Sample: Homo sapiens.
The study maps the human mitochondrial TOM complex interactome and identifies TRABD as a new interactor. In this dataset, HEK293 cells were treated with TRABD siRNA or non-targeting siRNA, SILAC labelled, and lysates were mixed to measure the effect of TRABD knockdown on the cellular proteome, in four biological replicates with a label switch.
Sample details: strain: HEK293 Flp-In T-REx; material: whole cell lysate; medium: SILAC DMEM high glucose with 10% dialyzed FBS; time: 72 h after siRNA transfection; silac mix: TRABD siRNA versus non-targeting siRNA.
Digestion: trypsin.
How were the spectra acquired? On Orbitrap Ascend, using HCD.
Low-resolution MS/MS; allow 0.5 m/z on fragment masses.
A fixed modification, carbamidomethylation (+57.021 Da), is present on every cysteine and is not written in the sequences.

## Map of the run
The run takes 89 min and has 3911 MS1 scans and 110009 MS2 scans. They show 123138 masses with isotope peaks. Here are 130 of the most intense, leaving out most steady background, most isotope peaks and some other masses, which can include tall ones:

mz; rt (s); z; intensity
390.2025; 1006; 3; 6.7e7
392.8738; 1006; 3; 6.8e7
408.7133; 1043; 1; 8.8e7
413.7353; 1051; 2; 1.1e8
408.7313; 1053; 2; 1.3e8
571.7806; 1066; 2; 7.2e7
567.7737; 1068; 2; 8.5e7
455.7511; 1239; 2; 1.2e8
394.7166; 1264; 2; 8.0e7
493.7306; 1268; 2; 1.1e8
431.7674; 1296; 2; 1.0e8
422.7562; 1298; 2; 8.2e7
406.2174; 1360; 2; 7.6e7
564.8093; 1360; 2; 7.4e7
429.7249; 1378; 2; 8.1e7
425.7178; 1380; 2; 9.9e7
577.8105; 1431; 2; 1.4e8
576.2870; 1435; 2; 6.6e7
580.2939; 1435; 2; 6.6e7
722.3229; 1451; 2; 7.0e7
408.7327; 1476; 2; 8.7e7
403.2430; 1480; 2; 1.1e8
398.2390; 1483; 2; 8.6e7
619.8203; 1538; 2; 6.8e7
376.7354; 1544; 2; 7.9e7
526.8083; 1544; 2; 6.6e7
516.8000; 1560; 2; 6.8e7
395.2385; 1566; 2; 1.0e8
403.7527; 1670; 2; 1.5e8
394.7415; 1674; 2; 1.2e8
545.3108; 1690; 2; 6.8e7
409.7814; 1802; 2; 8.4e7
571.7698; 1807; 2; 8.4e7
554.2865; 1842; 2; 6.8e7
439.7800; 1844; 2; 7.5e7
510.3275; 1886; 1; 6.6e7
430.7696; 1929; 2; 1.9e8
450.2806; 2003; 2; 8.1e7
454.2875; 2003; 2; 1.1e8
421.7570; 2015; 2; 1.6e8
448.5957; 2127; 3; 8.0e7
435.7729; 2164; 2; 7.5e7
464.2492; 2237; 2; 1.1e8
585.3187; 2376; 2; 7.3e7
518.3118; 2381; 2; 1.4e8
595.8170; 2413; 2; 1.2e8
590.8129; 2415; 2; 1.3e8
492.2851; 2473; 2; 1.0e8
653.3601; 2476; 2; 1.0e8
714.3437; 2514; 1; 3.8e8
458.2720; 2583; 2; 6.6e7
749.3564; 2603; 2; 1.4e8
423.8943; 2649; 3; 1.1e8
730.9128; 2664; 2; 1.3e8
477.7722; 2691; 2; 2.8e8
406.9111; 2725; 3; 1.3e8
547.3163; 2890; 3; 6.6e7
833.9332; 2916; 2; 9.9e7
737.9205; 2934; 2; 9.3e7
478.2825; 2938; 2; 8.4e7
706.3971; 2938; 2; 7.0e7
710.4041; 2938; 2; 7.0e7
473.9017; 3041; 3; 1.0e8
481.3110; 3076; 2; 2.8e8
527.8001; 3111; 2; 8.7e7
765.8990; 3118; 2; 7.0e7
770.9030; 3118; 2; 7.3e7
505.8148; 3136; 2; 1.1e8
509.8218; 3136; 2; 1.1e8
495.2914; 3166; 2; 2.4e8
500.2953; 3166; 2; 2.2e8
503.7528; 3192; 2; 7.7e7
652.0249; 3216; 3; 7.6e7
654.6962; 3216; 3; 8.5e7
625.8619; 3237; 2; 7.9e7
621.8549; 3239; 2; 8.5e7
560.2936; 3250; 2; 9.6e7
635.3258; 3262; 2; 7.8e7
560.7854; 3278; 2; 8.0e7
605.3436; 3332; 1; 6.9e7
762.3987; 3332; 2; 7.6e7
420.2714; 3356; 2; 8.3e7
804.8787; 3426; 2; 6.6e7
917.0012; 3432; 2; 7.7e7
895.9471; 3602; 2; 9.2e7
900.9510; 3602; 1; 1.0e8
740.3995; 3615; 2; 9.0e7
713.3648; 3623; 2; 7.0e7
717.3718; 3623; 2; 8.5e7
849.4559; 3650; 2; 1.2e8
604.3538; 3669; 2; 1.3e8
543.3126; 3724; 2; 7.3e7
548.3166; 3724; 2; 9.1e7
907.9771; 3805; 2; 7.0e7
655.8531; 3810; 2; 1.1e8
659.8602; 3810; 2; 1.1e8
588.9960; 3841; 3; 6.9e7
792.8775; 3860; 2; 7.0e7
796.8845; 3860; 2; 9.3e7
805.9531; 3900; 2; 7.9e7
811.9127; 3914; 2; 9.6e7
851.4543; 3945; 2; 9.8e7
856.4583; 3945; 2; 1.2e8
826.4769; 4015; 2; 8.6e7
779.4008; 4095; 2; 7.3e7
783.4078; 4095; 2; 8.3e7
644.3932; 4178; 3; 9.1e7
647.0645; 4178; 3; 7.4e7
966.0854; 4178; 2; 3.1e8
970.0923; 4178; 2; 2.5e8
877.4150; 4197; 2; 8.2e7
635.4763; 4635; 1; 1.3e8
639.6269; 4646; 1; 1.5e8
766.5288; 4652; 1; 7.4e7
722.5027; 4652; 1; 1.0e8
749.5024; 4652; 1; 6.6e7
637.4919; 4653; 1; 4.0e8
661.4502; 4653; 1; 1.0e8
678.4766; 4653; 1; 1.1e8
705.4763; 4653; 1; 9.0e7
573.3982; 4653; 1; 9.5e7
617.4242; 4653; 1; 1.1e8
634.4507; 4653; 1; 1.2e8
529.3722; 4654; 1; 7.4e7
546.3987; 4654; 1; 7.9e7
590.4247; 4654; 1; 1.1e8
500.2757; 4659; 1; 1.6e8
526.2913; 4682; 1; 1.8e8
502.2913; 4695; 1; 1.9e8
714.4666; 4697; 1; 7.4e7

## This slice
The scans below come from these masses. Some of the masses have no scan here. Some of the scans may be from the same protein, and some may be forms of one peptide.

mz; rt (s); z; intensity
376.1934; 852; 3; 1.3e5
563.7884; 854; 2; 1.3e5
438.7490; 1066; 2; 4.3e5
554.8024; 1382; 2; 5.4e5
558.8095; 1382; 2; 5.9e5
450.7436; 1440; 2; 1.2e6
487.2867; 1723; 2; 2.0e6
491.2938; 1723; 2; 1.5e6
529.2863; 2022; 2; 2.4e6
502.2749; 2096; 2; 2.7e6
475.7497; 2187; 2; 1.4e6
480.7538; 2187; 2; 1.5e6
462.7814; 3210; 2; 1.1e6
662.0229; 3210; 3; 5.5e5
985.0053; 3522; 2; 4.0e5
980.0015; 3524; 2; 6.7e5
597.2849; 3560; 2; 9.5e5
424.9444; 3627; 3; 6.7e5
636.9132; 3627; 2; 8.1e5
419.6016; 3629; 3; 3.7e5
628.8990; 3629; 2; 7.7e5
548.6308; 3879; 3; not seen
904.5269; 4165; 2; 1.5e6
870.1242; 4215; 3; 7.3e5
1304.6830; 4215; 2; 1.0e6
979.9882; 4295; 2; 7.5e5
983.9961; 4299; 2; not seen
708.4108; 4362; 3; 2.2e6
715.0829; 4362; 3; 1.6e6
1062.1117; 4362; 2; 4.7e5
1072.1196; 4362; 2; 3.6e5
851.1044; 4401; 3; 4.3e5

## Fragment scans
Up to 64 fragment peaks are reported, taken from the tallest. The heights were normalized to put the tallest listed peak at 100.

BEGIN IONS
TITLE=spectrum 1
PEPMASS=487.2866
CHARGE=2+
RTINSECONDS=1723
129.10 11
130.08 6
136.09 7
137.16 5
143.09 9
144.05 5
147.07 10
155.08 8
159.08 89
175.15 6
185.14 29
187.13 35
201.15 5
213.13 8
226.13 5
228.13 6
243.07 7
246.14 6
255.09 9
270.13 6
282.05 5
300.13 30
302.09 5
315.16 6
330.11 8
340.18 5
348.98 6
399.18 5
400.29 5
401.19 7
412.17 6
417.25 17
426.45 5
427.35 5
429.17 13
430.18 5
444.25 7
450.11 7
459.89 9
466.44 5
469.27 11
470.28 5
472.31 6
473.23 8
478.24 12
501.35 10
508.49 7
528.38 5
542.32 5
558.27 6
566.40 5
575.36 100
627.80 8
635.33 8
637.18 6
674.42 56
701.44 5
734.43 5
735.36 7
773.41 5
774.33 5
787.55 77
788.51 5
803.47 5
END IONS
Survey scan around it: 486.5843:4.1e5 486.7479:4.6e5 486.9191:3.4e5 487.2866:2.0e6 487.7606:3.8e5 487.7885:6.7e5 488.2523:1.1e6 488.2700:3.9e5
What each peak is:
y(1) +K: 147.07
y(2) +V: 246.14
y(4) +GN: 417.25
y(6) +SA: 575.36
y(7) +V: 674.42
y(8) +L: 787.55
b(2) +SV: 187.13
b(3) +L: 300.13
y(1)-H2O: 129.10
y(6)-NH3: 558.27
a(2): 159.08
p-H2O²⁺: 478.24
y(8)+i: 788.51
Assignment: SVLVSAGNVK
Conf.: very strong, 99%
Lower-ranked matches: none close
Protein: Cytoplasmic dynein 1 heavy chain 1 (DYNC1H1, Q14204)

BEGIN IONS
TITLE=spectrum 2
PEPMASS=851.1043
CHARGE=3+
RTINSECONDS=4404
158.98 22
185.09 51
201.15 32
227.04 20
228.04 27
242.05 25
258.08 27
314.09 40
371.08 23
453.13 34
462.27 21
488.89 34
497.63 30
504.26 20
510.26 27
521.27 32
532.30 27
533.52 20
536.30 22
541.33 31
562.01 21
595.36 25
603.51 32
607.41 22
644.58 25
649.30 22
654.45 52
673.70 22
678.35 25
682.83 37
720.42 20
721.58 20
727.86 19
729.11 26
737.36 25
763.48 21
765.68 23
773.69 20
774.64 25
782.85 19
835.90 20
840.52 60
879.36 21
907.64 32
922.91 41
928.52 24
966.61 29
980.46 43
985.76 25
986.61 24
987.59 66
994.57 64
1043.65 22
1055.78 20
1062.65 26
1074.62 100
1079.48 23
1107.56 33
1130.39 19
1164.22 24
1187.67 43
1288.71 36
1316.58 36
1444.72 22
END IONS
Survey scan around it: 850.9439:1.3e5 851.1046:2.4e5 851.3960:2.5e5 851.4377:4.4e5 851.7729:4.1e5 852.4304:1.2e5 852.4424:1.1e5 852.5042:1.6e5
What each peak is:
y(1) +R(+10.01): 185.09
y(2) +E: 314.09
y(4) +NL: 541.33
y(5) +L: 654.45
y(6) +W: 840.52
y(7) +F: 987.59
y(8) +S: 1074.62
y(9) +I: 1187.67
y(10) +E: 1316.58
y(11) +Q: 1444.72
y(19)²⁺: 1079.48
b(4): 510.26
b(5) +P: 607.41
b(6) +A: 678.35
b(9)²⁺ +SGT: 462.27
b(10) +A: 994.57
b(11) +L: 1107.56
b(13)²⁺ +QE: 682.83
b(15)²⁺ +IS: 782.85
y(16)-H2O²⁺: 928.52
a(2): 201.15
a(7): 737.36
Imm-W: 158.98
Assignment: LDR(+10.01)DPASGTALQEISFWLNLER(+10.01)
Conf.: very strong, 99%
Lower-ranked matches: none close
Protein: Cytoplasmic dynein 1 heavy chain 1 (DYNC1H1, Q14204)

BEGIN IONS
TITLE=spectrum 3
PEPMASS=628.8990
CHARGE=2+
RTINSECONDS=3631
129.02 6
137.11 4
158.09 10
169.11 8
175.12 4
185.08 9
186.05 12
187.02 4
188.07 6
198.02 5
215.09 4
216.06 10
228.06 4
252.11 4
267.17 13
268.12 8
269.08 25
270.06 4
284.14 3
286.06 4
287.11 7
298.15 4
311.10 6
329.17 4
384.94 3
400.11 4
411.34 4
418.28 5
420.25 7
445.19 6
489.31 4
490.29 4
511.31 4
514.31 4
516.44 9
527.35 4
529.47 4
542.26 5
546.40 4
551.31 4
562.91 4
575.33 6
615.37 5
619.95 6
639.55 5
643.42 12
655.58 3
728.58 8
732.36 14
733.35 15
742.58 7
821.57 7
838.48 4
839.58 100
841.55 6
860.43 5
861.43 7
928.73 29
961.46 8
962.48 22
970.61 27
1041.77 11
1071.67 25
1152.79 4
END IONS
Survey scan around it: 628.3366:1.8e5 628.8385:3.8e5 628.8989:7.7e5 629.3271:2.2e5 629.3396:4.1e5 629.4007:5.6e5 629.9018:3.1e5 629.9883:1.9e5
What each peak is:
y(5): 516.44
y(7) +LV: 728.58
y(9) +SL: 928.73
y(10) +I: 1041.77
b(2) +NT: 216.06
b(3) +I: 329.17
b(5) +SL: 529.47
b(5)-H2O: 511.31
a(2): 188.07
p-H2O²⁺: 619.95
Assignment: NTISLLVAGLKK
Conf.: very strong, 99%
Lower-ranked matches: none close
Protein: Cytoplasmic dynein 1 heavy chain 1 (DYNC1H1, Q14204)

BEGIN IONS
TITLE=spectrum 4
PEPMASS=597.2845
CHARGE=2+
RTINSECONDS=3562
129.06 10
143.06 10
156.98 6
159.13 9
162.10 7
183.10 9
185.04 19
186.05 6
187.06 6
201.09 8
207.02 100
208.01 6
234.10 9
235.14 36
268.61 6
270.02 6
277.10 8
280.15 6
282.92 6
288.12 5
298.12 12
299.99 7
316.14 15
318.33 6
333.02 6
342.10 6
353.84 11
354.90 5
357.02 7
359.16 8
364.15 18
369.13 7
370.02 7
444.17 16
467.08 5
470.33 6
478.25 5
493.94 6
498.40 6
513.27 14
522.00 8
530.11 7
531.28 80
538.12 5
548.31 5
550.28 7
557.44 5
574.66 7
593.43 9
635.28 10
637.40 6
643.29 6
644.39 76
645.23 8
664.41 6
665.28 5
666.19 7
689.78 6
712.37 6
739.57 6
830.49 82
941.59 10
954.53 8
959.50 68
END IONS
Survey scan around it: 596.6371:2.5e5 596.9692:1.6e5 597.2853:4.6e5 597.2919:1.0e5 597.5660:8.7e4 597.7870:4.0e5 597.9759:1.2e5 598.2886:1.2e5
What each peak is:
y(1) +R(+10.01): 185.04
y(2) +M: 316.14
y(3) +Q: 444.17
y(4) +S: 531.28
y(5) +L: 644.39
y(6) +W: 830.49
y(7) +E: 959.50
b(2) +SF: 235.14
b(3) +E: 364.15
b(4) +W: 550.28
y(2)-H2O: 298.12
y(4)-H2O: 513.27
a(2): 207.02
Imm-W: 159.13
Assignment: SFEWLSQMR(+10.01)
Conf.: very strong, 99%
Lower-ranked matches: none close
Protein: Cytoplasmic dynein 1 heavy chain 1 (DYNC1H1, Q14204)

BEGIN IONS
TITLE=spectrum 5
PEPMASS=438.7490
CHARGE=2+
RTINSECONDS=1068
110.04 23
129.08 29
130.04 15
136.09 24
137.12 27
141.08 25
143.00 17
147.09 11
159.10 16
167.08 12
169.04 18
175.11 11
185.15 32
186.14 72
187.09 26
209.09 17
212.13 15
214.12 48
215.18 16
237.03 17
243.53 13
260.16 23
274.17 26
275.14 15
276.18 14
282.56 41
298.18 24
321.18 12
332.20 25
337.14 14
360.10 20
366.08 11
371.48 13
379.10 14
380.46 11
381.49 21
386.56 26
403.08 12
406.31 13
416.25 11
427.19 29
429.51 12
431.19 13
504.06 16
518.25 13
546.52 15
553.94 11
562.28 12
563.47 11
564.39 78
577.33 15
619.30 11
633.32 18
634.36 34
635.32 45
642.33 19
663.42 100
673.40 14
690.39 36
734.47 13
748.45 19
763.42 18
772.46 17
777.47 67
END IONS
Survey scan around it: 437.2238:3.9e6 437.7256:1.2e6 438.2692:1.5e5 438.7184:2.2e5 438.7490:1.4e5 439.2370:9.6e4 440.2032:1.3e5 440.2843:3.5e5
What each peak is:
y(1) +R(+10.01): 185.15
y(2) +L: 298.18
y(3) +E: 427.19
y(4) +H: 564.39
y(4)²⁺: 282.56
y(5) +V: 663.42
y(5)²⁺: 332.20
b(2) +NV: 214.12
y(1)-H2O: 167.08
b(5)-NH3: 562.28
a(2): 186.14
Imm-H: 110.04
Assignment: NVVHELR(+10.01)
Conf.: very strong, 99%
Lower-ranked matches: none close
Protein: Cytoplasmic dynein 1 heavy chain 1 (DYNC1H1, Q14204)

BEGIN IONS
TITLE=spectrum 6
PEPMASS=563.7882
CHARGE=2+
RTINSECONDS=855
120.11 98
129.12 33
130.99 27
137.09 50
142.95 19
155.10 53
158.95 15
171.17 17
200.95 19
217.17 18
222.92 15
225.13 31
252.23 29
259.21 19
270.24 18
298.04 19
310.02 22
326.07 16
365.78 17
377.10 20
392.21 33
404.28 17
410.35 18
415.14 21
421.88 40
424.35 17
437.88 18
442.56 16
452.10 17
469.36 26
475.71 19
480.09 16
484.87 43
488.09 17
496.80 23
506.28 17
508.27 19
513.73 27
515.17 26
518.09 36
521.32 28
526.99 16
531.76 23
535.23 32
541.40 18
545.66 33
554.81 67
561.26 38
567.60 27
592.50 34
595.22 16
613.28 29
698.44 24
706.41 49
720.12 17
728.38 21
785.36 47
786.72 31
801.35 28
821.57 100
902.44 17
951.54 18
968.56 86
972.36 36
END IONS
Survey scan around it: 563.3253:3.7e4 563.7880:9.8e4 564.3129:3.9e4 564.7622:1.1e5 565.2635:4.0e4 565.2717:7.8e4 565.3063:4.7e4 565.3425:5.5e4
What each peak is:
y(1) +K(+8.01): 155.10
y(3) +TK(+8.01): 392.21
y(4) +E: 521.32
y(5) +A: 592.50
y(6) +N: 706.41
y(7) +D: 821.57
y(8) +F: 968.56
y(8)²⁺: 484.87
b(2) +GT: 158.95
b(5) +FDN: 535.23
b(9): 972.36
y(1)-H2O: 137.09
a(2): 130.99
p-H2O²⁺: 554.81
Imm-F: 120.11
Assignment: GTFDNAETK(+8.01)K(+8.01)
Conf.: very strong, 99%
Lower-ranked matches: none close
Protein: Cytoplasmic dynein 1 heavy chain 1 (DYNC1H1, Q14204)

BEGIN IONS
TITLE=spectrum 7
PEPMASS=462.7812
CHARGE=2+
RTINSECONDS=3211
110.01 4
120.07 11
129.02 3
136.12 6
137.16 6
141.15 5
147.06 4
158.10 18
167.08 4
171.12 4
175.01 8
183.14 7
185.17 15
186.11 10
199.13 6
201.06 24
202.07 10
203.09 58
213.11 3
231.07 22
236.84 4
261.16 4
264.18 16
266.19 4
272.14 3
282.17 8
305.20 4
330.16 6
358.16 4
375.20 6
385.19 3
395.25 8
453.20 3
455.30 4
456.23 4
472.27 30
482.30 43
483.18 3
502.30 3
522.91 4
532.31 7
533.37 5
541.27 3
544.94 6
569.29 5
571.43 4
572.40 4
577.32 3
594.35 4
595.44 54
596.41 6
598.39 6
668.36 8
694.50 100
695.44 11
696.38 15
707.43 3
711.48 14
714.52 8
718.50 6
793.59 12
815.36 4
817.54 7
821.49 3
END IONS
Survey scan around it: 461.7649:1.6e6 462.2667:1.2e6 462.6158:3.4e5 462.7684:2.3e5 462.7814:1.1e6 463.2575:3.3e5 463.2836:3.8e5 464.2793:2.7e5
What each peak is:
y(1) +R(+10.01): 185.17
y(2) +P: 282.17
y(3) +L: 395.25
y(4) +S: 482.30
y(5) +L: 595.44
y(6) +V: 694.50
y(7) +V: 793.59
b(2) +MV: 231.07
b(3) +V: 330.16
y(2)-H2O: 264.18
y(5)-H2O: 577.32
b(2)-H2O: 213.11
a(2): 203.09
a(5): 502.30
y(4)+i: 483.18
y(5)+i: 596.41
y(6)+i: 695.44
Assignment: MVVLSLPR(+10.01)
Conf.: very strong, 99%
Lower-ranked matches: none close
Protein: Cytoplasmic dynein 1 heavy chain 1 (DYNC1H1, Q14204)

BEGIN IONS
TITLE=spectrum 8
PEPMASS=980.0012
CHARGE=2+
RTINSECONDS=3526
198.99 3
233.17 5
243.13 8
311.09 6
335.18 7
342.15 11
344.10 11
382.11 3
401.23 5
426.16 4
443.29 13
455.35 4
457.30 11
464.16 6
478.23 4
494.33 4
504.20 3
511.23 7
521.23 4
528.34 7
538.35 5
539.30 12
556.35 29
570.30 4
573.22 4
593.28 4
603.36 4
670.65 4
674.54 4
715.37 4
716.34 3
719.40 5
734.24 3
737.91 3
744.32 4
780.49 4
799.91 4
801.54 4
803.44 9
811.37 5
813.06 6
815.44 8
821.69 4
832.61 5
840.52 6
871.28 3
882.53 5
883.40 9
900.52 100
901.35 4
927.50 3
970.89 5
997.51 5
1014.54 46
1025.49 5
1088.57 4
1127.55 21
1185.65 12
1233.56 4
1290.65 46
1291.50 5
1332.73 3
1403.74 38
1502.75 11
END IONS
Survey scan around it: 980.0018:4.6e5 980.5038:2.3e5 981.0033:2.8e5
What each peak is:
y(2) +CR: 335.18
y(3) +E: 464.16
y(4) +E: 593.28
y(6) +PI: 803.44
y(7) +P: 900.52
y(8) +N: 1014.54
y(9) +L: 1127.55
y(10) +Y: 1290.65
y(11) +I: 1403.74
y(12) +V: 1502.75
b(4): 457.30
b(5) +V: 556.35
b(7) +IY: 832.61
y(7)-H2O: 882.53
y(7)-NH3: 883.40
y(8)-NH3: 997.51
b(5)-H2O: 538.35
b(5)-NH3: 539.30
b(7)-NH3: 815.44
b(8)-H2O: 927.50
a(5): 528.34
y(7)+i: 901.35
y(10)+i: 1291.50
Assignment: ITNQVIYLNPPIEECR
Conf.: very strong, 99%
Lower-ranked matches: none close
Protein: Cytoplasmic dynein 1 heavy chain 1 (DYNC1H1, Q14204)

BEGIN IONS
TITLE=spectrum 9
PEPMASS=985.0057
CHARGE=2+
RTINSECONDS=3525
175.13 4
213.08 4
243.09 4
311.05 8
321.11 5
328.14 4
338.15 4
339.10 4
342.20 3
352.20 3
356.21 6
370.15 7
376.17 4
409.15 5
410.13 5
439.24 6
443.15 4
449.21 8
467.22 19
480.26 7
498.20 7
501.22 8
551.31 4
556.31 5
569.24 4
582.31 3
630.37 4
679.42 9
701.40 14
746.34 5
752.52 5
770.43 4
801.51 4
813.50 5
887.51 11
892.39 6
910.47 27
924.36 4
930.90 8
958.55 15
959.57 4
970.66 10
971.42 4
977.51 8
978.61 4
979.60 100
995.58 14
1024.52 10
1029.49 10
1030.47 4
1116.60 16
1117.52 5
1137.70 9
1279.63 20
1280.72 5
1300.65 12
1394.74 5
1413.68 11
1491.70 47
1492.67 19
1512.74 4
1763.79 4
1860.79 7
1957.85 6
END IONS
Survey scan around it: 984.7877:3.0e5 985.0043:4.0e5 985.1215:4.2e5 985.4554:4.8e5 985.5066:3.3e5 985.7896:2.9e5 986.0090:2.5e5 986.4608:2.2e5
Against scan 8, the neutral mass is about 10.01 Da heavier. Shared peaks include that scan's b(5). Moved by the same mass: scan 8's y(6) to 813.50, y(7) to 910.47, y(8) to 1024.52, y(9) to 1137.70, y(10) to 1300.65.
What each peak is:
y(6): 813.50
y(7) +P: 910.47
y(8) +N: 1024.52
y(9) +L: 1137.70
y(9)²⁺: 569.24
y(10) +Y: 1300.65
y(11) +I: 1413.68
y(12) +V: 1512.74
b(5): 556.31
y(2)-NH3: 328.14
y(7)-H2O: 892.39
b(3)-H2O: 311.05
b(4)-H2O: 439.24
Assignment: ITNQVIYLNPPIEECR(+10.01)
Conf.: strong, 90%
Lower-ranked matches: none close
Protein: Cytoplasmic dynein 1 heavy chain 1 (DYNC1H1, Q14204)

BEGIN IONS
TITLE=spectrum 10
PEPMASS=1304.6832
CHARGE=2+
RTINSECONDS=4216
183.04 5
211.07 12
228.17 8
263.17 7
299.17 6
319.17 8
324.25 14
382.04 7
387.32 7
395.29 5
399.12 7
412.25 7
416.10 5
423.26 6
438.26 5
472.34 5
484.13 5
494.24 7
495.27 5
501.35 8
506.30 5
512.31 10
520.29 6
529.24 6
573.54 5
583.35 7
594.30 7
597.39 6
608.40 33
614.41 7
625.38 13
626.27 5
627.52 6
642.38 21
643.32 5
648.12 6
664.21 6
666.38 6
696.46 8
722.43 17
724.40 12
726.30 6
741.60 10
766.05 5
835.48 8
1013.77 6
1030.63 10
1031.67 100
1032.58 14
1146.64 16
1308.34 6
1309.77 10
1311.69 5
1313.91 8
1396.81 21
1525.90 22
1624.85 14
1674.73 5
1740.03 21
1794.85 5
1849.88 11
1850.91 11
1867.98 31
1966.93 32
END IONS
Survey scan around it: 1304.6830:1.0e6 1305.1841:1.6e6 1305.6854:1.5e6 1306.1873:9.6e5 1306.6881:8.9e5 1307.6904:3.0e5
What each peak is:
y(2) +NR(+10.01): 299.17
y(3) +L: 412.25
y(5) +PV: 608.40
y(6) +N: 722.43
y(7) +L: 835.48
y(9) +PV: 1031.67
y(10) +D: 1146.64
y(11) +Y: 1309.77
y(12) +S: 1396.81
y(13) +E: 1525.90
y(14) +V: 1624.85
y(15) +D: 1740.03
y(16) +Q: 1867.98
y(17) +V: 1966.93
b(3) +FGN: 319.17
b(4) +P: 416.10
b(5) +L: 529.24
b(6) +L: 642.38
b(7) +V: 741.60
b(15): 1674.73
y(3)-NH3: 395.29
y(4)-NH3: 494.24
y(9)-H2O: 1013.77
y(16)-H2O: 1849.88
b(4)-NH3: 399.12
b(5)-NH3: 512.31
b(6)-NH3: 625.38
b(7)-NH3: 724.40
a(5): 501.35
a(6): 614.41
b(6)-NH3+i: 626.27
b(6)+i: 643.32
y(9)+i: 1032.58
Assignment: FGNPLLVQDVESYDPVLNPVLNR(+10.01)
Conf.: very strong, 99%
Lower-ranked matches: none close
Protein: Cytoplasmic dynein 1 heavy chain 1 (DYNC1H1, Q14204)

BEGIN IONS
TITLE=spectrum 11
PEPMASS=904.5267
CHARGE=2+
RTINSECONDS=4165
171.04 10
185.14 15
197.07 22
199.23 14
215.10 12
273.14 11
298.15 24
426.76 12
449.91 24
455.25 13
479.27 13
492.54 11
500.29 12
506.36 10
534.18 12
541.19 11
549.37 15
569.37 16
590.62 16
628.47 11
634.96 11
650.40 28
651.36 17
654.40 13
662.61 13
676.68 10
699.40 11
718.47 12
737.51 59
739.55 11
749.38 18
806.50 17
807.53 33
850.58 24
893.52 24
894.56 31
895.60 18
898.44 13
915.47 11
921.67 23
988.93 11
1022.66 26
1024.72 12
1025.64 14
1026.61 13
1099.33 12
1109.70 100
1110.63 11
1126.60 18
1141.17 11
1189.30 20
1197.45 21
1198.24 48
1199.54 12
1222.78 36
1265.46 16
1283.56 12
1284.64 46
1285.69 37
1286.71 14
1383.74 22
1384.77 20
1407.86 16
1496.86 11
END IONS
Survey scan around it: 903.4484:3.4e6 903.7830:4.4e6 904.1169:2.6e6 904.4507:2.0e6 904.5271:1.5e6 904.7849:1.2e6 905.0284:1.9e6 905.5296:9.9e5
What each peak is:
y(1) +R(+10.01): 185.14
y(2) +L: 298.15
y(6): 737.51
y(7) +L: 850.58
y(8) +A: 921.67
y(9) +T: 1022.66
y(10) +S: 1109.70
y(11) +I: 1222.78
y(13) +NA: 1407.86
b(7): 699.40
b(6)-NH3: 569.37
y(10)+i: 1110.63
Assignment: LSLSNAISTALPLTQLR(+10.01)
Conf.: very strong, 99%
Lower-ranked matches: none close
Protein: Cytoplasmic dynein 1 heavy chain 1 (DYNC1H1, Q14204)

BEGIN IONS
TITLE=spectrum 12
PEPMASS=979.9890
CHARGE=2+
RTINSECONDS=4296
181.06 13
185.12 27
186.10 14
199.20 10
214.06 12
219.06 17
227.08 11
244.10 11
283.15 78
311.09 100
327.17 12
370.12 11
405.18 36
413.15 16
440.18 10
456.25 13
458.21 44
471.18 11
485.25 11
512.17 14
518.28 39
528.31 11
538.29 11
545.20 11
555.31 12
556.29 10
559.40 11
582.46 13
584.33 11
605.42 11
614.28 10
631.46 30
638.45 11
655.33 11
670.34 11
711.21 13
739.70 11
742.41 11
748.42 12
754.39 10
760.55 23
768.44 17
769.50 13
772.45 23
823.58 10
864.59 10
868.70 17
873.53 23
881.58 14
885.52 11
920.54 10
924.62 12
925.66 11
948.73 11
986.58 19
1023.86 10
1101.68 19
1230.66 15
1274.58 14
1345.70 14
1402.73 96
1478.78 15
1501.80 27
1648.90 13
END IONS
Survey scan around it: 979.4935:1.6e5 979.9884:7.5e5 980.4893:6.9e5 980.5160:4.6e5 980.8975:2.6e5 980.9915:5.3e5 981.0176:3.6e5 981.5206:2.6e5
What each peak is:
y(4): 405.18
y(5) +I: 518.28
y(6) +I: 631.46
y(7) +E: 760.55
y(8) +L: 873.53
y(9) +L: 986.58
y(10) +D: 1101.68
y(11) +E: 1230.66
y(12) +D: 1345.70
y(13) +G: 1402.73
y(14) +V: 1501.80
y(15) +F: 1648.90
b(2) +FY: 311.09
b(3) +F: 458.21
b(5) +VG: 614.28
b(3)-H2O: 440.18
a(2): 283.15
y(7)-H2O or y(14)-H2O²⁺: 742.41
Assignment: FYFVGDEDLLEIIGNSK
Conf.: very strong, 99%
Lower-ranked matches: none close
Protein: Cytoplasmic dynein 1 heavy chain 1 (DYNC1H1, Q14204)

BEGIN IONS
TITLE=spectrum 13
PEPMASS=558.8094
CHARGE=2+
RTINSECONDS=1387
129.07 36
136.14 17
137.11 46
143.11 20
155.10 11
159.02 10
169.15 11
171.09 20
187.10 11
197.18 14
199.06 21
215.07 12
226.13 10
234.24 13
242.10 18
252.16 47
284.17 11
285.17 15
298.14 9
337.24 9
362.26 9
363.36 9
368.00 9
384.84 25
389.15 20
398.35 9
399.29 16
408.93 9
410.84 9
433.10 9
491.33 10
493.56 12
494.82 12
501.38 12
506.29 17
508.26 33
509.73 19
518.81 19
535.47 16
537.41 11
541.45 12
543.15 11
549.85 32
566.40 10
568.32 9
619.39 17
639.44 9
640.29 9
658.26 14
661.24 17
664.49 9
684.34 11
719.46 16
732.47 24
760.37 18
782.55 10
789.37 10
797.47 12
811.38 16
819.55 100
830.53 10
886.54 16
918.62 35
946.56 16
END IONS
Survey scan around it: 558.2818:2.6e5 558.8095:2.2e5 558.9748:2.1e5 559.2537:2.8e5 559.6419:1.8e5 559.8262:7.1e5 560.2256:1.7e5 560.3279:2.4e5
What each peak is:
y(1) +K(+8.01): 155.10
y(2) +P: 252.16
y(3) +H: 389.15
y(5) +TE: 619.39
y(6) +I: 732.47
y(7) +S: 819.55
y(8) +V: 918.62
y(9)²⁺ +P: 508.26
b(2) +TP: 199.06
b(3) +V: 298.14
y(1)-H2O: 137.11
y(2)-H2O: 234.24
a(2): 171.09
p-H2O²⁺: 549.85
Assignment: TPVSITEHPK(+8.01)
Conf.: very strong, 99%
Lower-ranked matches: none close
Protein: Cytoplasmic dynein 1 heavy chain 1 (DYNC1H1, Q14204)

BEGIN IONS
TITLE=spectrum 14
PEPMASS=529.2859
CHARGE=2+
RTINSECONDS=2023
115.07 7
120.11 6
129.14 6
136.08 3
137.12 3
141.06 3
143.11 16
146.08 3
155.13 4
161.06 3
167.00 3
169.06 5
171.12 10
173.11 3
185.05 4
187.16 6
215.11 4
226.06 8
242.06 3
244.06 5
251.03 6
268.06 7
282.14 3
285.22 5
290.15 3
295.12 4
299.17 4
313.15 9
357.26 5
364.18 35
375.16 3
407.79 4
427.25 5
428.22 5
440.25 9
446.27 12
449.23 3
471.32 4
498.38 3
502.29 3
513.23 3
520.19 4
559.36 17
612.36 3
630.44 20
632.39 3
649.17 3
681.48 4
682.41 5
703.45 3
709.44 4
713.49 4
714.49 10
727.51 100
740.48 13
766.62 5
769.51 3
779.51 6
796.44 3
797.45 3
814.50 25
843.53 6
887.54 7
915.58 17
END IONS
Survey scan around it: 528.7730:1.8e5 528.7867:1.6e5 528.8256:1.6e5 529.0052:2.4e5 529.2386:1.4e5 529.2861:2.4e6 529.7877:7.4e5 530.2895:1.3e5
What each peak is:
y(2) +NR(+10.01): 299.17
y(3) +F: 446.27
y(4) +L: 559.36
y(5) +A: 630.44
y(6) +P: 727.51
y(6)²⁺: 364.18
y(7) +S: 814.50
y(7)²⁺: 407.79
y(8) +T: 915.58
b(2) +AA: 143.11
b(7): 612.36
y(6)-H2O: 709.44
y(7)-H2O: 796.44
y(7)-NH3: 797.45
b(3)-H2O: 226.06
b(4)-H2O: 313.15
a(2): 115.07
a(6): 471.32
Imm-F: 120.11
Assignment: AATSPALFNR(+10.01)
Conf.: very strong, 99%
Lower-ranked matches: none close
Protein: Cytoplasmic dynein 1 heavy chain 1 (DYNC1H1, Q14204)

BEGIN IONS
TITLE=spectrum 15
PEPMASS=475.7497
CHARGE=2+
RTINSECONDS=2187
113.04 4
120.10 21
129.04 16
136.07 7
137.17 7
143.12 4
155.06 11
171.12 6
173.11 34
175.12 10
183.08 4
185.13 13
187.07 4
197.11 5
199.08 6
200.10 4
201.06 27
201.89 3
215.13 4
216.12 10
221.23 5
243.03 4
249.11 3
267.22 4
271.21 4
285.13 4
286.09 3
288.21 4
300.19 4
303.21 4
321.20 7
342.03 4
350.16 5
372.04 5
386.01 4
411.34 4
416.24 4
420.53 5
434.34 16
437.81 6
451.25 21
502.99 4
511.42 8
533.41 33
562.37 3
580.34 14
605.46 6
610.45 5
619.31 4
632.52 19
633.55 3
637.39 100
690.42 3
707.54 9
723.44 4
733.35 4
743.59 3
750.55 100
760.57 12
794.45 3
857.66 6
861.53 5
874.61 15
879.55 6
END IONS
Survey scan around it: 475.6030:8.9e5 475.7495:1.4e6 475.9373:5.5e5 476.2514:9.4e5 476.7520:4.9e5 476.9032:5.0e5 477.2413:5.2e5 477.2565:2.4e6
What each peak is:
y(1) +R: 175.12
y(2) +I: 288.21
y(3) +Y: 451.25
y(4) +E: 580.34
y(5) +G: 637.39
y(6) +L: 750.55
y(7) +E: 879.55
b(2) +AE: 201.06
y(2)-NH3: 271.21
y(3)-NH3: 434.34
y(4)-H2O: 562.37
y(5)-H2O: 619.31
y(7)-H2O: 861.53
b(2)-H2O: 183.08
a(2): 173.11
Imm-Y: 136.07
Assignment: AELGEYIR
Conf.: very strong, 99%
Lower-ranked matches: none close
Protein: Cytoplasmic dynein 1 heavy chain 1 (DYNC1H1, Q14204)

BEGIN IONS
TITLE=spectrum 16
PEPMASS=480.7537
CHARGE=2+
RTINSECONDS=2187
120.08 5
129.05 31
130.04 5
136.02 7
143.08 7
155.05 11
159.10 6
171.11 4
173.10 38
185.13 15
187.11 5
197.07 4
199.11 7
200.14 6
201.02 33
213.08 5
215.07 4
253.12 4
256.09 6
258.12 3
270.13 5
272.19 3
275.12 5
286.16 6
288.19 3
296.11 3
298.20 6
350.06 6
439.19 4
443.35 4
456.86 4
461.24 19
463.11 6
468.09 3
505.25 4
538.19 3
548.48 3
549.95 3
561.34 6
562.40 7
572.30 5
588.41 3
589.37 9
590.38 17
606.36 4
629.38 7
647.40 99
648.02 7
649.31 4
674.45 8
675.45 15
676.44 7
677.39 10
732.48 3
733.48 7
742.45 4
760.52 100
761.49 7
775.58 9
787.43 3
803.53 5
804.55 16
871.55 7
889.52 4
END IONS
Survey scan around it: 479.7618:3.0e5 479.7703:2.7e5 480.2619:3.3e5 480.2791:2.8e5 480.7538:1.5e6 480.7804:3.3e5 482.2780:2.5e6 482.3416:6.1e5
Relative to scan 15, this peptide measures about 10.01 Da heavier. Shared peaks include that scan's b(2). Moved by the same mass: that scan's y(1) to 185.13, y(2) to 298.20, y(3) to 461.24, y(4) to 590.38, y(5) to 647.40.
What each peak is:
y(1) +R(+10.01): 185.13
y(2) +I: 298.20
y(3) +Y: 461.24
y(4) +E: 590.38
y(5) +G: 647.40
y(6) +L: 760.52
y(7) +E: 889.52
b(2) +AE: 201.02
y(3)-H2O: 443.35
y(4)-H2O: 572.30
y(5)-H2O: 629.38
y(6)-H2O: 742.45
y(7)-H2O: 871.55
a(2): 173.10
a(3): 286.16
Imm-Y: 136.02
y(6)+i: 761.49
Assignment: AELGEYIR(+10.01)
Conf.: very strong, 99%
Lower-ranked matches: none close
Protein: Cytoplasmic dynein 1 heavy chain 1 (DYNC1H1, Q14204)

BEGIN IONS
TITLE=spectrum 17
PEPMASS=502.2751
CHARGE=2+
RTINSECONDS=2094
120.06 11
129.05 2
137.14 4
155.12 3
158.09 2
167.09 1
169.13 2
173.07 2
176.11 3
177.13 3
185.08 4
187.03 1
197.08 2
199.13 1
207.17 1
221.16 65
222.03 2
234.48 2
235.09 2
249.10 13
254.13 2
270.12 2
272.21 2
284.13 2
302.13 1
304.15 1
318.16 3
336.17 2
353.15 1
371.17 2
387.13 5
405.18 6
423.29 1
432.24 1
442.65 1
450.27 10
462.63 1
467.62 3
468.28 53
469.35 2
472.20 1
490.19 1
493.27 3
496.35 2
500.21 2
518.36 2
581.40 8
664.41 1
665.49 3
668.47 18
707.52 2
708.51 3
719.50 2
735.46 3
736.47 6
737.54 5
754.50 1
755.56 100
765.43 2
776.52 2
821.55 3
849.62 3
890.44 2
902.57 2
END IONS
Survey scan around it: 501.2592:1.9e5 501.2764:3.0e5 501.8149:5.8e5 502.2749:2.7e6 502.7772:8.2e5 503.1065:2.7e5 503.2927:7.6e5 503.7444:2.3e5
What each peak is:
y(1) +R(+10.01): 185.08
y(2) +S: 272.21
y(3) +V: 371.17
y(4) +P: 468.28
y(5) +I: 581.40
y(6) +S: 668.47
y(7) +S: 755.56
y(8) +F: 902.57
b(2) +TF: 249.10
y(2)-H2O: 254.13
y(4)-H2O: 450.27
b(3)-H2O: 318.16
b(4)-H2O: 405.18
a(2): 221.16
p-H2O²⁺: 493.27
Imm-F: 120.06
y(4)+i: 469.35
Assignment: TFSSIPVSR(+10.01)
Conf.: very strong, 99%
Lower-ranked matches: none close
Protein: Cytoplasmic dynein 1 heavy chain 1 (DYNC1H1, Q14204)

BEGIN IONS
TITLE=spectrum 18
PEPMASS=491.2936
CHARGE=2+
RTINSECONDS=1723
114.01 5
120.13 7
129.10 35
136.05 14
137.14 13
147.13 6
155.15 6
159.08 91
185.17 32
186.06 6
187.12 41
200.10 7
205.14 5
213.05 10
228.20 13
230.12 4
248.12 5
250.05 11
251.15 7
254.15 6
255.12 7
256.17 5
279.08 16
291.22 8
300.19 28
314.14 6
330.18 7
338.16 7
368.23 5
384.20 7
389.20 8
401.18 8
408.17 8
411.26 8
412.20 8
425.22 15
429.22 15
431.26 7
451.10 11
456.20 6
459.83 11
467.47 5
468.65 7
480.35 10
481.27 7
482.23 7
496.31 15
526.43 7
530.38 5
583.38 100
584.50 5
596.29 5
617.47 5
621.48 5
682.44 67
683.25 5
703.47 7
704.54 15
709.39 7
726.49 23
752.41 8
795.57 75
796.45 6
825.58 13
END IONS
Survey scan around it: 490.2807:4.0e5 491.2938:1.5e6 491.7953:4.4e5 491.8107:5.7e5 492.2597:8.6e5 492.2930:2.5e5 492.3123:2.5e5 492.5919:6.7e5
Relative to scan 1, this peptide measures about 8.01 Da heavier. Recurring here: scan 1's b(2) and b(3). Moved by the same mass: scan 1's y(1) to 155.15, y(2) to 254.15, y(4) to 425.22, y(6) to 583.38, y(7) to 682.44.
What each peak is:
y(1) +K(+8.01): 155.15
y(2) +V: 254.15
y(3) +N: 368.23
y(4) +G: 425.22
y(5) +A: 496.31
y(6) +S: 583.38
y(7) +V: 682.44
y(8) +L: 795.57
b(2) +SV: 187.12
b(3) +L: 300.19
y(4)-NH3: 408.17
b(7)-H2O: 596.29
a(2): 159.08
y(6)+i: 584.50
y(7)+i: 683.25
y(8)+i: 796.45
Assignment: SVLVSAGNVK(+8.01)
Conf.: very strong, 99%
Lower-ranked matches: none close
Protein: Cytoplasmic dynein 1 heavy chain 1 (DYNC1H1, Q14204)

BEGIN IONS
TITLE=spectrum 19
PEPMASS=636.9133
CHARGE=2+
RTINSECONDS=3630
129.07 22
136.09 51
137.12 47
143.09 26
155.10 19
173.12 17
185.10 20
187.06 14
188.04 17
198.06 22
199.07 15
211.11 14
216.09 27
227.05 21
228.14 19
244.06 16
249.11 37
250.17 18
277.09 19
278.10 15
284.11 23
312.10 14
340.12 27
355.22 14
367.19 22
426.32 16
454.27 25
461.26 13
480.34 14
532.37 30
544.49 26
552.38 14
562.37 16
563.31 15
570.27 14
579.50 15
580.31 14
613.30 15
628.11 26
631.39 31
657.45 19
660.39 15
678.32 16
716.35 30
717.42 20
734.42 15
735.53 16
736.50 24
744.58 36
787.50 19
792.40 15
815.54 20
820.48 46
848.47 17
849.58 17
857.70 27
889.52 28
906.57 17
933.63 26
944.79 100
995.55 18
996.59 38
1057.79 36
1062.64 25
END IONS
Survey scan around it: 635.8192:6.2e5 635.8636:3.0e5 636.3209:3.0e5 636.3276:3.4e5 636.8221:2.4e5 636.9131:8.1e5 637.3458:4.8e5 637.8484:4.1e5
Compared with scan 3, the neutral mass is about 16.03 Da heavier. Shared peaks include scan 3's b(2). Moved by the same mass: scan 3's y(5) to 532.37, y(7) to 744.58, y(9) to 944.79, y(10) to 1057.79.
What each peak is:
y(1) +K(+8.01): 155.10
y(4) +GLK(+8.01): 461.26
y(5) +A: 532.37
y(6) +V: 631.39
y(7) +L: 744.58
y(8) +L: 857.70
y(9) +S: 944.79
y(10) +I: 1057.79
b(2) +NT: 216.09
b(2)-H2O: 198.06
b(3)-NH3: 312.10
p-H2O²⁺: 628.11
Assignment: NTISLLVAGLK(+8.01)K(+8.01)
Conf.: very strong, 99%
Lower-ranked matches: none close
Protein: Cytoplasmic dynein 1 heavy chain 1 (DYNC1H1, Q14204)

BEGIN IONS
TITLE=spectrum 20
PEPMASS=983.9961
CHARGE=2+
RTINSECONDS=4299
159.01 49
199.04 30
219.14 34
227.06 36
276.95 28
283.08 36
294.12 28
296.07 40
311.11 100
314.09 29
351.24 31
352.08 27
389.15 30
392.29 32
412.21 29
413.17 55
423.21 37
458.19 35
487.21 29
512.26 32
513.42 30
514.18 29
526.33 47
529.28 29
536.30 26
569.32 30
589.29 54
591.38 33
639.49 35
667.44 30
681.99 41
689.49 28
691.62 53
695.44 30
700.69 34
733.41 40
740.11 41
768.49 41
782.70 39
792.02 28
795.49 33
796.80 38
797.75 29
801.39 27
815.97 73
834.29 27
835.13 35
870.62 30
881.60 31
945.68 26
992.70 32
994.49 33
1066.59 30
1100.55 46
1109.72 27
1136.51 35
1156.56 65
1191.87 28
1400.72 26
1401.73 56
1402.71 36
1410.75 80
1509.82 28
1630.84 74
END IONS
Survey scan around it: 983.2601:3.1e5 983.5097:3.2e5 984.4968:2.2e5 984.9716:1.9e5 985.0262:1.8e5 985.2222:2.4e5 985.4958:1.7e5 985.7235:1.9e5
Compared with scan 12, this peptide measures about 8.01 Da heavier. Recurring here: scan 12's b(2) and b(3). Moved by the same mass: scan 12's y(4) to 413.17, y(5) to 526.33, y(6) to 639.49, y(7) to 768.49, y(8) to 881.60.
What each peak is:
y(4): 413.17
y(5) +I: 526.33
y(6) +I: 639.49
y(7) +E: 768.49
y(8) +L: 881.60
y(9) +L: 994.49
y(10) +D: 1109.72
y(13) +GDE: 1410.75
y(14) +V: 1509.82
b(2) +FY: 311.11
b(3) +F: 458.19
b(2)-NH3: 294.12
a(2): 283.08
a(4): 529.28
Assignment: FYFVGDEDLLEIIGNSK(+8.01)
Conf.: very strong, 99%
Lower-ranked matches: none close
Protein: Cytoplasmic dynein 1 heavy chain 1 (DYNC1H1, Q14204)

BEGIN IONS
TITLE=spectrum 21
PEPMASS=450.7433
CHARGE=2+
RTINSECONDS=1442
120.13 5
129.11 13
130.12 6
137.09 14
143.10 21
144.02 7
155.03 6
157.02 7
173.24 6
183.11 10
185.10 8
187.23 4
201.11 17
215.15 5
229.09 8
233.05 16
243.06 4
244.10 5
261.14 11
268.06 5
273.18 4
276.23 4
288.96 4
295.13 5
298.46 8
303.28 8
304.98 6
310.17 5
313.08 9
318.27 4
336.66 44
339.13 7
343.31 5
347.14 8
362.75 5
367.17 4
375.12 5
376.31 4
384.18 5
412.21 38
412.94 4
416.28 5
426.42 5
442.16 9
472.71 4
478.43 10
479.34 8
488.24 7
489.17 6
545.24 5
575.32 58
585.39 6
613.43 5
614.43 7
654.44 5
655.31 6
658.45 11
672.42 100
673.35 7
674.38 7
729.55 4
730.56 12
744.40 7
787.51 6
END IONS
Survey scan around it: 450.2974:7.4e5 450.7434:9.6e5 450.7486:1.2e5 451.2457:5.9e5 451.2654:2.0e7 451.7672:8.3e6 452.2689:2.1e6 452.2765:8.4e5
What each peak is:
y(1) +R(+10.01): 185.10
y(2) +Q: 313.08
y(3) +V: 412.21
y(4) +Y: 575.32
y(5) +P: 672.42
y(5)²⁺: 336.66
b(2) +LD: 229.09
y(2)-H2O: 295.13
y(5)-NH3: 655.31
a(2): 201.11
y(5)+i: 673.35
Assignment: LDPYVQR(+10.01)
Conf.: very strong, 99%
Lower-ranked matches: none close
Protein: Cytoplasmic dynein 1 heavy chain 1 (DYNC1H1, Q14204)

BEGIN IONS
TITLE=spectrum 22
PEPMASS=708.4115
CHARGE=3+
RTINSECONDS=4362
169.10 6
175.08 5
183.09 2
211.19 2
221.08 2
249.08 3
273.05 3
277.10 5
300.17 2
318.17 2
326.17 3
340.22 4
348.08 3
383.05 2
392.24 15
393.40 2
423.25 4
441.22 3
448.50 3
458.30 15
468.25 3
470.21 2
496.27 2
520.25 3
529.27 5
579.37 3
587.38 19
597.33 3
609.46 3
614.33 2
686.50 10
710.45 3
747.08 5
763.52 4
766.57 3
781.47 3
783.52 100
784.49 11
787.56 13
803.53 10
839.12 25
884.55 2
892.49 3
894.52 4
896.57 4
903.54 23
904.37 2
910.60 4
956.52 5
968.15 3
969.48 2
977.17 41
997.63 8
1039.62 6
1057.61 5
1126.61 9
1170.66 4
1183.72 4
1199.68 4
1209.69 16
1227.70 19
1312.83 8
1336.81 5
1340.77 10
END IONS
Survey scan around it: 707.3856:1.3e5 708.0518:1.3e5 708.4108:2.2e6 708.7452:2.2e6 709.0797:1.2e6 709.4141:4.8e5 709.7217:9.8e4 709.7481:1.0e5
What each peak is:
y(1) +R: 175.08
y(4) +GLI: 458.30
y(5) +E: 587.38
y(6) +V: 686.50
y(7) +P: 783.52
y(7)²⁺: 392.24
y(8) +L: 896.57
y(12): 1336.81
y(13)²⁺ +R: 747.08
y(14)²⁺ +L: 803.53
y(15)²⁺ +A: 839.12
y(16)²⁺ +E: 903.54
y(17)²⁺ +F: 977.17
b(3) +GIF: 318.17
b(7): 787.56
b(8) +P: 884.55
b(11) +LET: 1227.70
b(12) +L: 1340.77
y(7)-NH3: 766.57
b(3)-H2O: 300.17
b(11)-H2O: 1209.69
b(13)-H2O²⁺: 710.45
a(12): 1312.83
b(10) or y(10): 1126.61
y(7)+i: 784.49
Assignment: GIFEALRPLETLPVEGLIR
Conf.: very strong, 99%
Lower-ranked matches: none close
Protein: Cytoplasmic dynein 1 heavy chain 1 (DYNC1H1, Q14204)

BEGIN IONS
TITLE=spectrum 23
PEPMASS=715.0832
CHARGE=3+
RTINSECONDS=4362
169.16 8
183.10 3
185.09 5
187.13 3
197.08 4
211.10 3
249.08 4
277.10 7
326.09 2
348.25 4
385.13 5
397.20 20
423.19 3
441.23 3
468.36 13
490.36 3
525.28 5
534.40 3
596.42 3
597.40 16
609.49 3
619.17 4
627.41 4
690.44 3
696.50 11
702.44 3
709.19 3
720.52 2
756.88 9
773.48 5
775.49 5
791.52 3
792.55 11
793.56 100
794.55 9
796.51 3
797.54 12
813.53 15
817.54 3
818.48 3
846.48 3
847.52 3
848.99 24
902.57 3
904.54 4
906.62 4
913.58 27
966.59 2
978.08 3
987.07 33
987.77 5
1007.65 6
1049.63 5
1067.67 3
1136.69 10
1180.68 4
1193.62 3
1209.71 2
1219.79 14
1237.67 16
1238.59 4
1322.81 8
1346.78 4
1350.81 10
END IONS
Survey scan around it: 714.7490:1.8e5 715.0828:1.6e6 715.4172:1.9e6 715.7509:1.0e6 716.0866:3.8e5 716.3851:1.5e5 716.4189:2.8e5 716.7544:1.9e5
Against scan 22, the neutral mass is about 20.02 Da heavier. Moved by the same mass, divided by the ion's charge: that scan's y(13)²⁺ to 756.88, y(14)²⁺ to 813.53, y(15)²⁺ to 848.99, y(16)²⁺ to 913.58, y(17)²⁺ to 987.07.
What each peak is:
y(1) +R(+10.01): 185.09
y(4) +GLI: 468.36
y(5) +E: 597.40
y(6) +V: 696.50
y(7) +P: 793.56
y(7)²⁺: 397.20
y(8) +L: 906.62
y(12): 1346.78
y(13)²⁺ +R(+10.01): 756.88
y(14)²⁺ +L: 813.53
y(15)²⁺ +A: 848.99
y(16)²⁺ +E: 913.58
y(17)²⁺ +F: 987.07
b(7): 797.54
b(11): 1237.67
b(12) +L: 1350.81
y(7)-H2O: 775.49
b(11)-H2O: 1219.79
a(12): 1322.81
y(10) or b(10): 1136.69
y(7)+i: 794.55
b(11)+i: 1238.59
Assignment: GIFEALR(+10.01)PLETLPVEGLIR(+10.01)
Conf.: very strong, 99%
Lower-ranked matches: none close
Protein: Cytoplasmic dynein 1 heavy chain 1 (DYNC1H1, Q14204)

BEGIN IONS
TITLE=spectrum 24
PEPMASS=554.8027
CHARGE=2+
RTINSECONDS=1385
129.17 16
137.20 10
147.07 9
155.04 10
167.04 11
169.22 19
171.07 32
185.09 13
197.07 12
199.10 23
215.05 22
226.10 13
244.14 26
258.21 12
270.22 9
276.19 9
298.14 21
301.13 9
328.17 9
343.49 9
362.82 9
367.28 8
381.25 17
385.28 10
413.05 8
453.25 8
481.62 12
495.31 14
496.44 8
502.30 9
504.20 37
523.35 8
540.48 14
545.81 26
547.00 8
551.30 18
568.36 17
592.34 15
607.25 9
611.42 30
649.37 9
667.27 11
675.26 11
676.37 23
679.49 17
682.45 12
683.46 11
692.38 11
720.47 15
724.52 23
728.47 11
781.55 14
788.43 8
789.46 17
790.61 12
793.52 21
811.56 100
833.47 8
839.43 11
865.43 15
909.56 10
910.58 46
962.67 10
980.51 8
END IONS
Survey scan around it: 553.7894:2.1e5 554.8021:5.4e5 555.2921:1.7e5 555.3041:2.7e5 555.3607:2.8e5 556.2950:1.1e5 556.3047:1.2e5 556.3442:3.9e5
Against scan 13, this peptide measures about 8.01 Da lighter. Shared peaks include that scan's b(2) and b(3). Moved by the same mass: scan 13's y(1) to 147.07, y(2) to 244.14, y(3) to 381.25, y(5) to 611.42, y(6) to 724.52.
What each peak is:
y(1) +K: 147.07
y(2) +P: 244.14
y(3) +H: 381.25
y(5) +TE: 611.42
y(6) +I: 724.52
y(6)²⁺: 362.82
y(7) +S: 811.56
y(8) +V: 910.58
y(9)²⁺ +P: 504.20
b(2) +TP: 199.10
b(3) +V: 298.14
b(4) +S: 385.28
b(7) +ITE: 728.47
b(8) +H: 865.43
b(9) +P: 962.67
y(1)-H2O: 129.17
y(2)-H2O: 226.10
b(4)-H2O: 367.28
a(2): 171.07
a(3): 270.22
p-H2O²⁺: 545.81
Assignment: TPVSITEHPK
Conf.: very strong, 99%
Lower-ranked matches: none close
Protein: Cytoplasmic dynein 1 heavy chain 1 (DYNC1H1, Q14204)

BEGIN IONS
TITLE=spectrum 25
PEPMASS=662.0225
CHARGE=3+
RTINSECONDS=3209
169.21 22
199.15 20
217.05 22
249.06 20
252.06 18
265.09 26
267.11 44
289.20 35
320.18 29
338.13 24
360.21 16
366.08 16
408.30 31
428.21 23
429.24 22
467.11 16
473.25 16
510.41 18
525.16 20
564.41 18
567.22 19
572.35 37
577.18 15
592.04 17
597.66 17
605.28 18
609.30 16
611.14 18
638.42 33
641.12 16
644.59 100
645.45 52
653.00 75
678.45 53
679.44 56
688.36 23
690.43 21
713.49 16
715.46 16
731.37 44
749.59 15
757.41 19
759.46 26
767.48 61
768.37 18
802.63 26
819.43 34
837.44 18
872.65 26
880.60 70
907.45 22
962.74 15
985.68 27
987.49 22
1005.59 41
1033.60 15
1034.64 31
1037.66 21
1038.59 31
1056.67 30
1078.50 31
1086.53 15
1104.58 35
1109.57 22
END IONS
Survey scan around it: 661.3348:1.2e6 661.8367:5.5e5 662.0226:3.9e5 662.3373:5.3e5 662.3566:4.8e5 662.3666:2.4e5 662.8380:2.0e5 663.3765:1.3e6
What each peak is:
y(6): 638.42
y(7) +E: 767.48
y(8) +I: 880.60
y(13)²⁺: 688.36
b(4): 473.25
b(5) +K(+8.01): 609.30
b(7) +VE: 837.44
b(9) +PA: 1005.59
b(10) +V: 1104.58
y(10)-NH3: 1033.60
b(6)-H2O: 690.43
b(7)-H2O: 819.43
a(2): 217.05
y(7)+i: 768.37
Assignment: EDLDK(+8.01)VEPAVIEAQNAVK(+8.01)
Conf.: strong, 90%
Lower-ranked matches: none close
Protein: Cytoplasmic dynein 1 heavy chain 1 (DYNC1H1, Q14204)

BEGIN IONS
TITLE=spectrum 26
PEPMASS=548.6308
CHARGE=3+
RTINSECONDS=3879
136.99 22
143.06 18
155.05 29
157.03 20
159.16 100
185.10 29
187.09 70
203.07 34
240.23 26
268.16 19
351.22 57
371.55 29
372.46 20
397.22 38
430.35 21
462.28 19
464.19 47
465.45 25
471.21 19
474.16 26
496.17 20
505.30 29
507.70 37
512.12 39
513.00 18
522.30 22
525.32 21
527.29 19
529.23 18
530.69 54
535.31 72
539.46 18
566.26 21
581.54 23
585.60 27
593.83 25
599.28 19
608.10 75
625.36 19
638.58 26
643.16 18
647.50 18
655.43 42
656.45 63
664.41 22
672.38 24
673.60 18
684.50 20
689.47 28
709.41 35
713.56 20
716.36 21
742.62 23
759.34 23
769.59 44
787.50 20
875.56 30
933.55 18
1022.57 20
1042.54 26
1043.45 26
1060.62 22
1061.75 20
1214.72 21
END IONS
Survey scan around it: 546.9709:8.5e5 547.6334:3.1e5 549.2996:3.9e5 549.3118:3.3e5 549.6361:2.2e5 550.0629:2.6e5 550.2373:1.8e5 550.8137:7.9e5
What each peak is:
y(1) +K(+8.01): 155.05
y(3) +LE: 397.22
y(4) +Q: 525.32
y(5) +M: 656.45
y(6) +L: 769.59
y(11)²⁺: 647.50
y(12)²⁺ +H: 716.36
b(3) +NVH: 351.22
b(4) +L: 464.19
b(5) +A: 535.31
b(5)²⁺: 268.16
b(7) +PG: 689.47
b(8) +W: 875.56
Imm-W: 159.16
Assignment: NVHLAPGWLMQLEK(+8.01)
Conf.: very strong, 99%
Lower-ranked matches: none close
Protein: Cytoplasmic dynein 1 heavy chain 1 (DYNC1H1, Q14204)

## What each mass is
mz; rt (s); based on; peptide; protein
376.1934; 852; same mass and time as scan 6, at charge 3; GTFDNAETK(+8.01)K(+8.01); DYNC1H1
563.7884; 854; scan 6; GTFDNAETK(+8.01)K(+8.01); DYNC1H1
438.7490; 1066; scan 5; NVVHELR(+10.01); DYNC1H1
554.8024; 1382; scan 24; TPVSITEHPK; DYNC1H1
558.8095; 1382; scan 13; TPVSITEHPK(+8.01); DYNC1H1
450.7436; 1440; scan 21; LDPYVQR(+10.01); DYNC1H1
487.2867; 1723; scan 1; SVLVSAGNVK; DYNC1H1
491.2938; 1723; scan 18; SVLVSAGNVK(+8.01); DYNC1H1
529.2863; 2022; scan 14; AATSPALFNR(+10.01); DYNC1H1
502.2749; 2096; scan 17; TFSSIPVSR(+10.01); DYNC1H1
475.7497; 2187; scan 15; AELGEYIR; DYNC1H1
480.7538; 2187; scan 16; AELGEYIR(+10.01); DYNC1H1
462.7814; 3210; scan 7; MVVLSLPR(+10.01); DYNC1H1
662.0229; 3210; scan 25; EDLDK(+8.01)VEPAVIEAQNAVK(+8.01); DYNC1H1
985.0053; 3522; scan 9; ITNQVIYLNPPIEECR(+10.01); DYNC1H1
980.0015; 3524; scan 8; ITNQVIYLNPPIEECR; DYNC1H1
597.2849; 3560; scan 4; SFEWLSQMR(+10.01); DYNC1H1
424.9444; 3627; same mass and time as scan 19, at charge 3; NTISLLVAGLK(+8.01)K(+8.01); DYNC1H1
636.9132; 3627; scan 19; NTISLLVAGLK(+8.01)K(+8.01); DYNC1H1
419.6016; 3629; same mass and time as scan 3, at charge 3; NTISLLVAGLKK; DYNC1H1
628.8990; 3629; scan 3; NTISLLVAGLKK; DYNC1H1
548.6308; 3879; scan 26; NVHLAPGWLMQLEK(+8.01); DYNC1H1
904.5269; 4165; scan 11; LSLSNAISTALPLTQLR(+10.01); DYNC1H1
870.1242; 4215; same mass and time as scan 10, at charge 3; FGNPLLVQDVESYDPVLNPVLNR(+10.01); DYNC1H1
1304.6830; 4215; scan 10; FGNPLLVQDVESYDPVLNPVLNR(+10.01); DYNC1H1
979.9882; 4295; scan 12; FYFVGDEDLLEIIGNSK; DYNC1H1
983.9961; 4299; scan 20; FYFVGDEDLLEIIGNSK(+8.01); DYNC1H1
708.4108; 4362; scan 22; GIFEALRPLETLPVEGLIR; DYNC1H1
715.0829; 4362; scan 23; GIFEALR(+10.01)PLETLPVEGLIR(+10.01); DYNC1H1
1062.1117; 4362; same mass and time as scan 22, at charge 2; GIFEALRPLETLPVEGLIR; DYNC1H1
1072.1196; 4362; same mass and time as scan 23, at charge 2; GIFEALR(+10.01)PLETLPVEGLIR(+10.01); DYNC1H1
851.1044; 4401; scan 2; LDR(+10.01)DPASGTALQEISFWLNLER(+10.01); DYNC1H1

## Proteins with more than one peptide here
- Scans 1, 2, 3, 4, 5, 6, 7, 8, 9, 10, 11, 12, 13, 14, 15, 16, 17, 18, 19, 20, 21, 22, 23, 24, 25 and 26: 19 peptides of Cytoplasmic dynein 1 heavy chain 1 (DYNC1H1, Q14204). These scans cover residues 262-283, 799-810, 829-835, 957-979, 991-998, 1091-1100, 1629-1645, 1688-1697, 1835-1843, 2095-2104, 2512-2519, 2805-2823, 3079-3088, 3280-3297, 3629-3651, 4098-4111, 4160-4168 and 4575-4591 of its 4646 residues.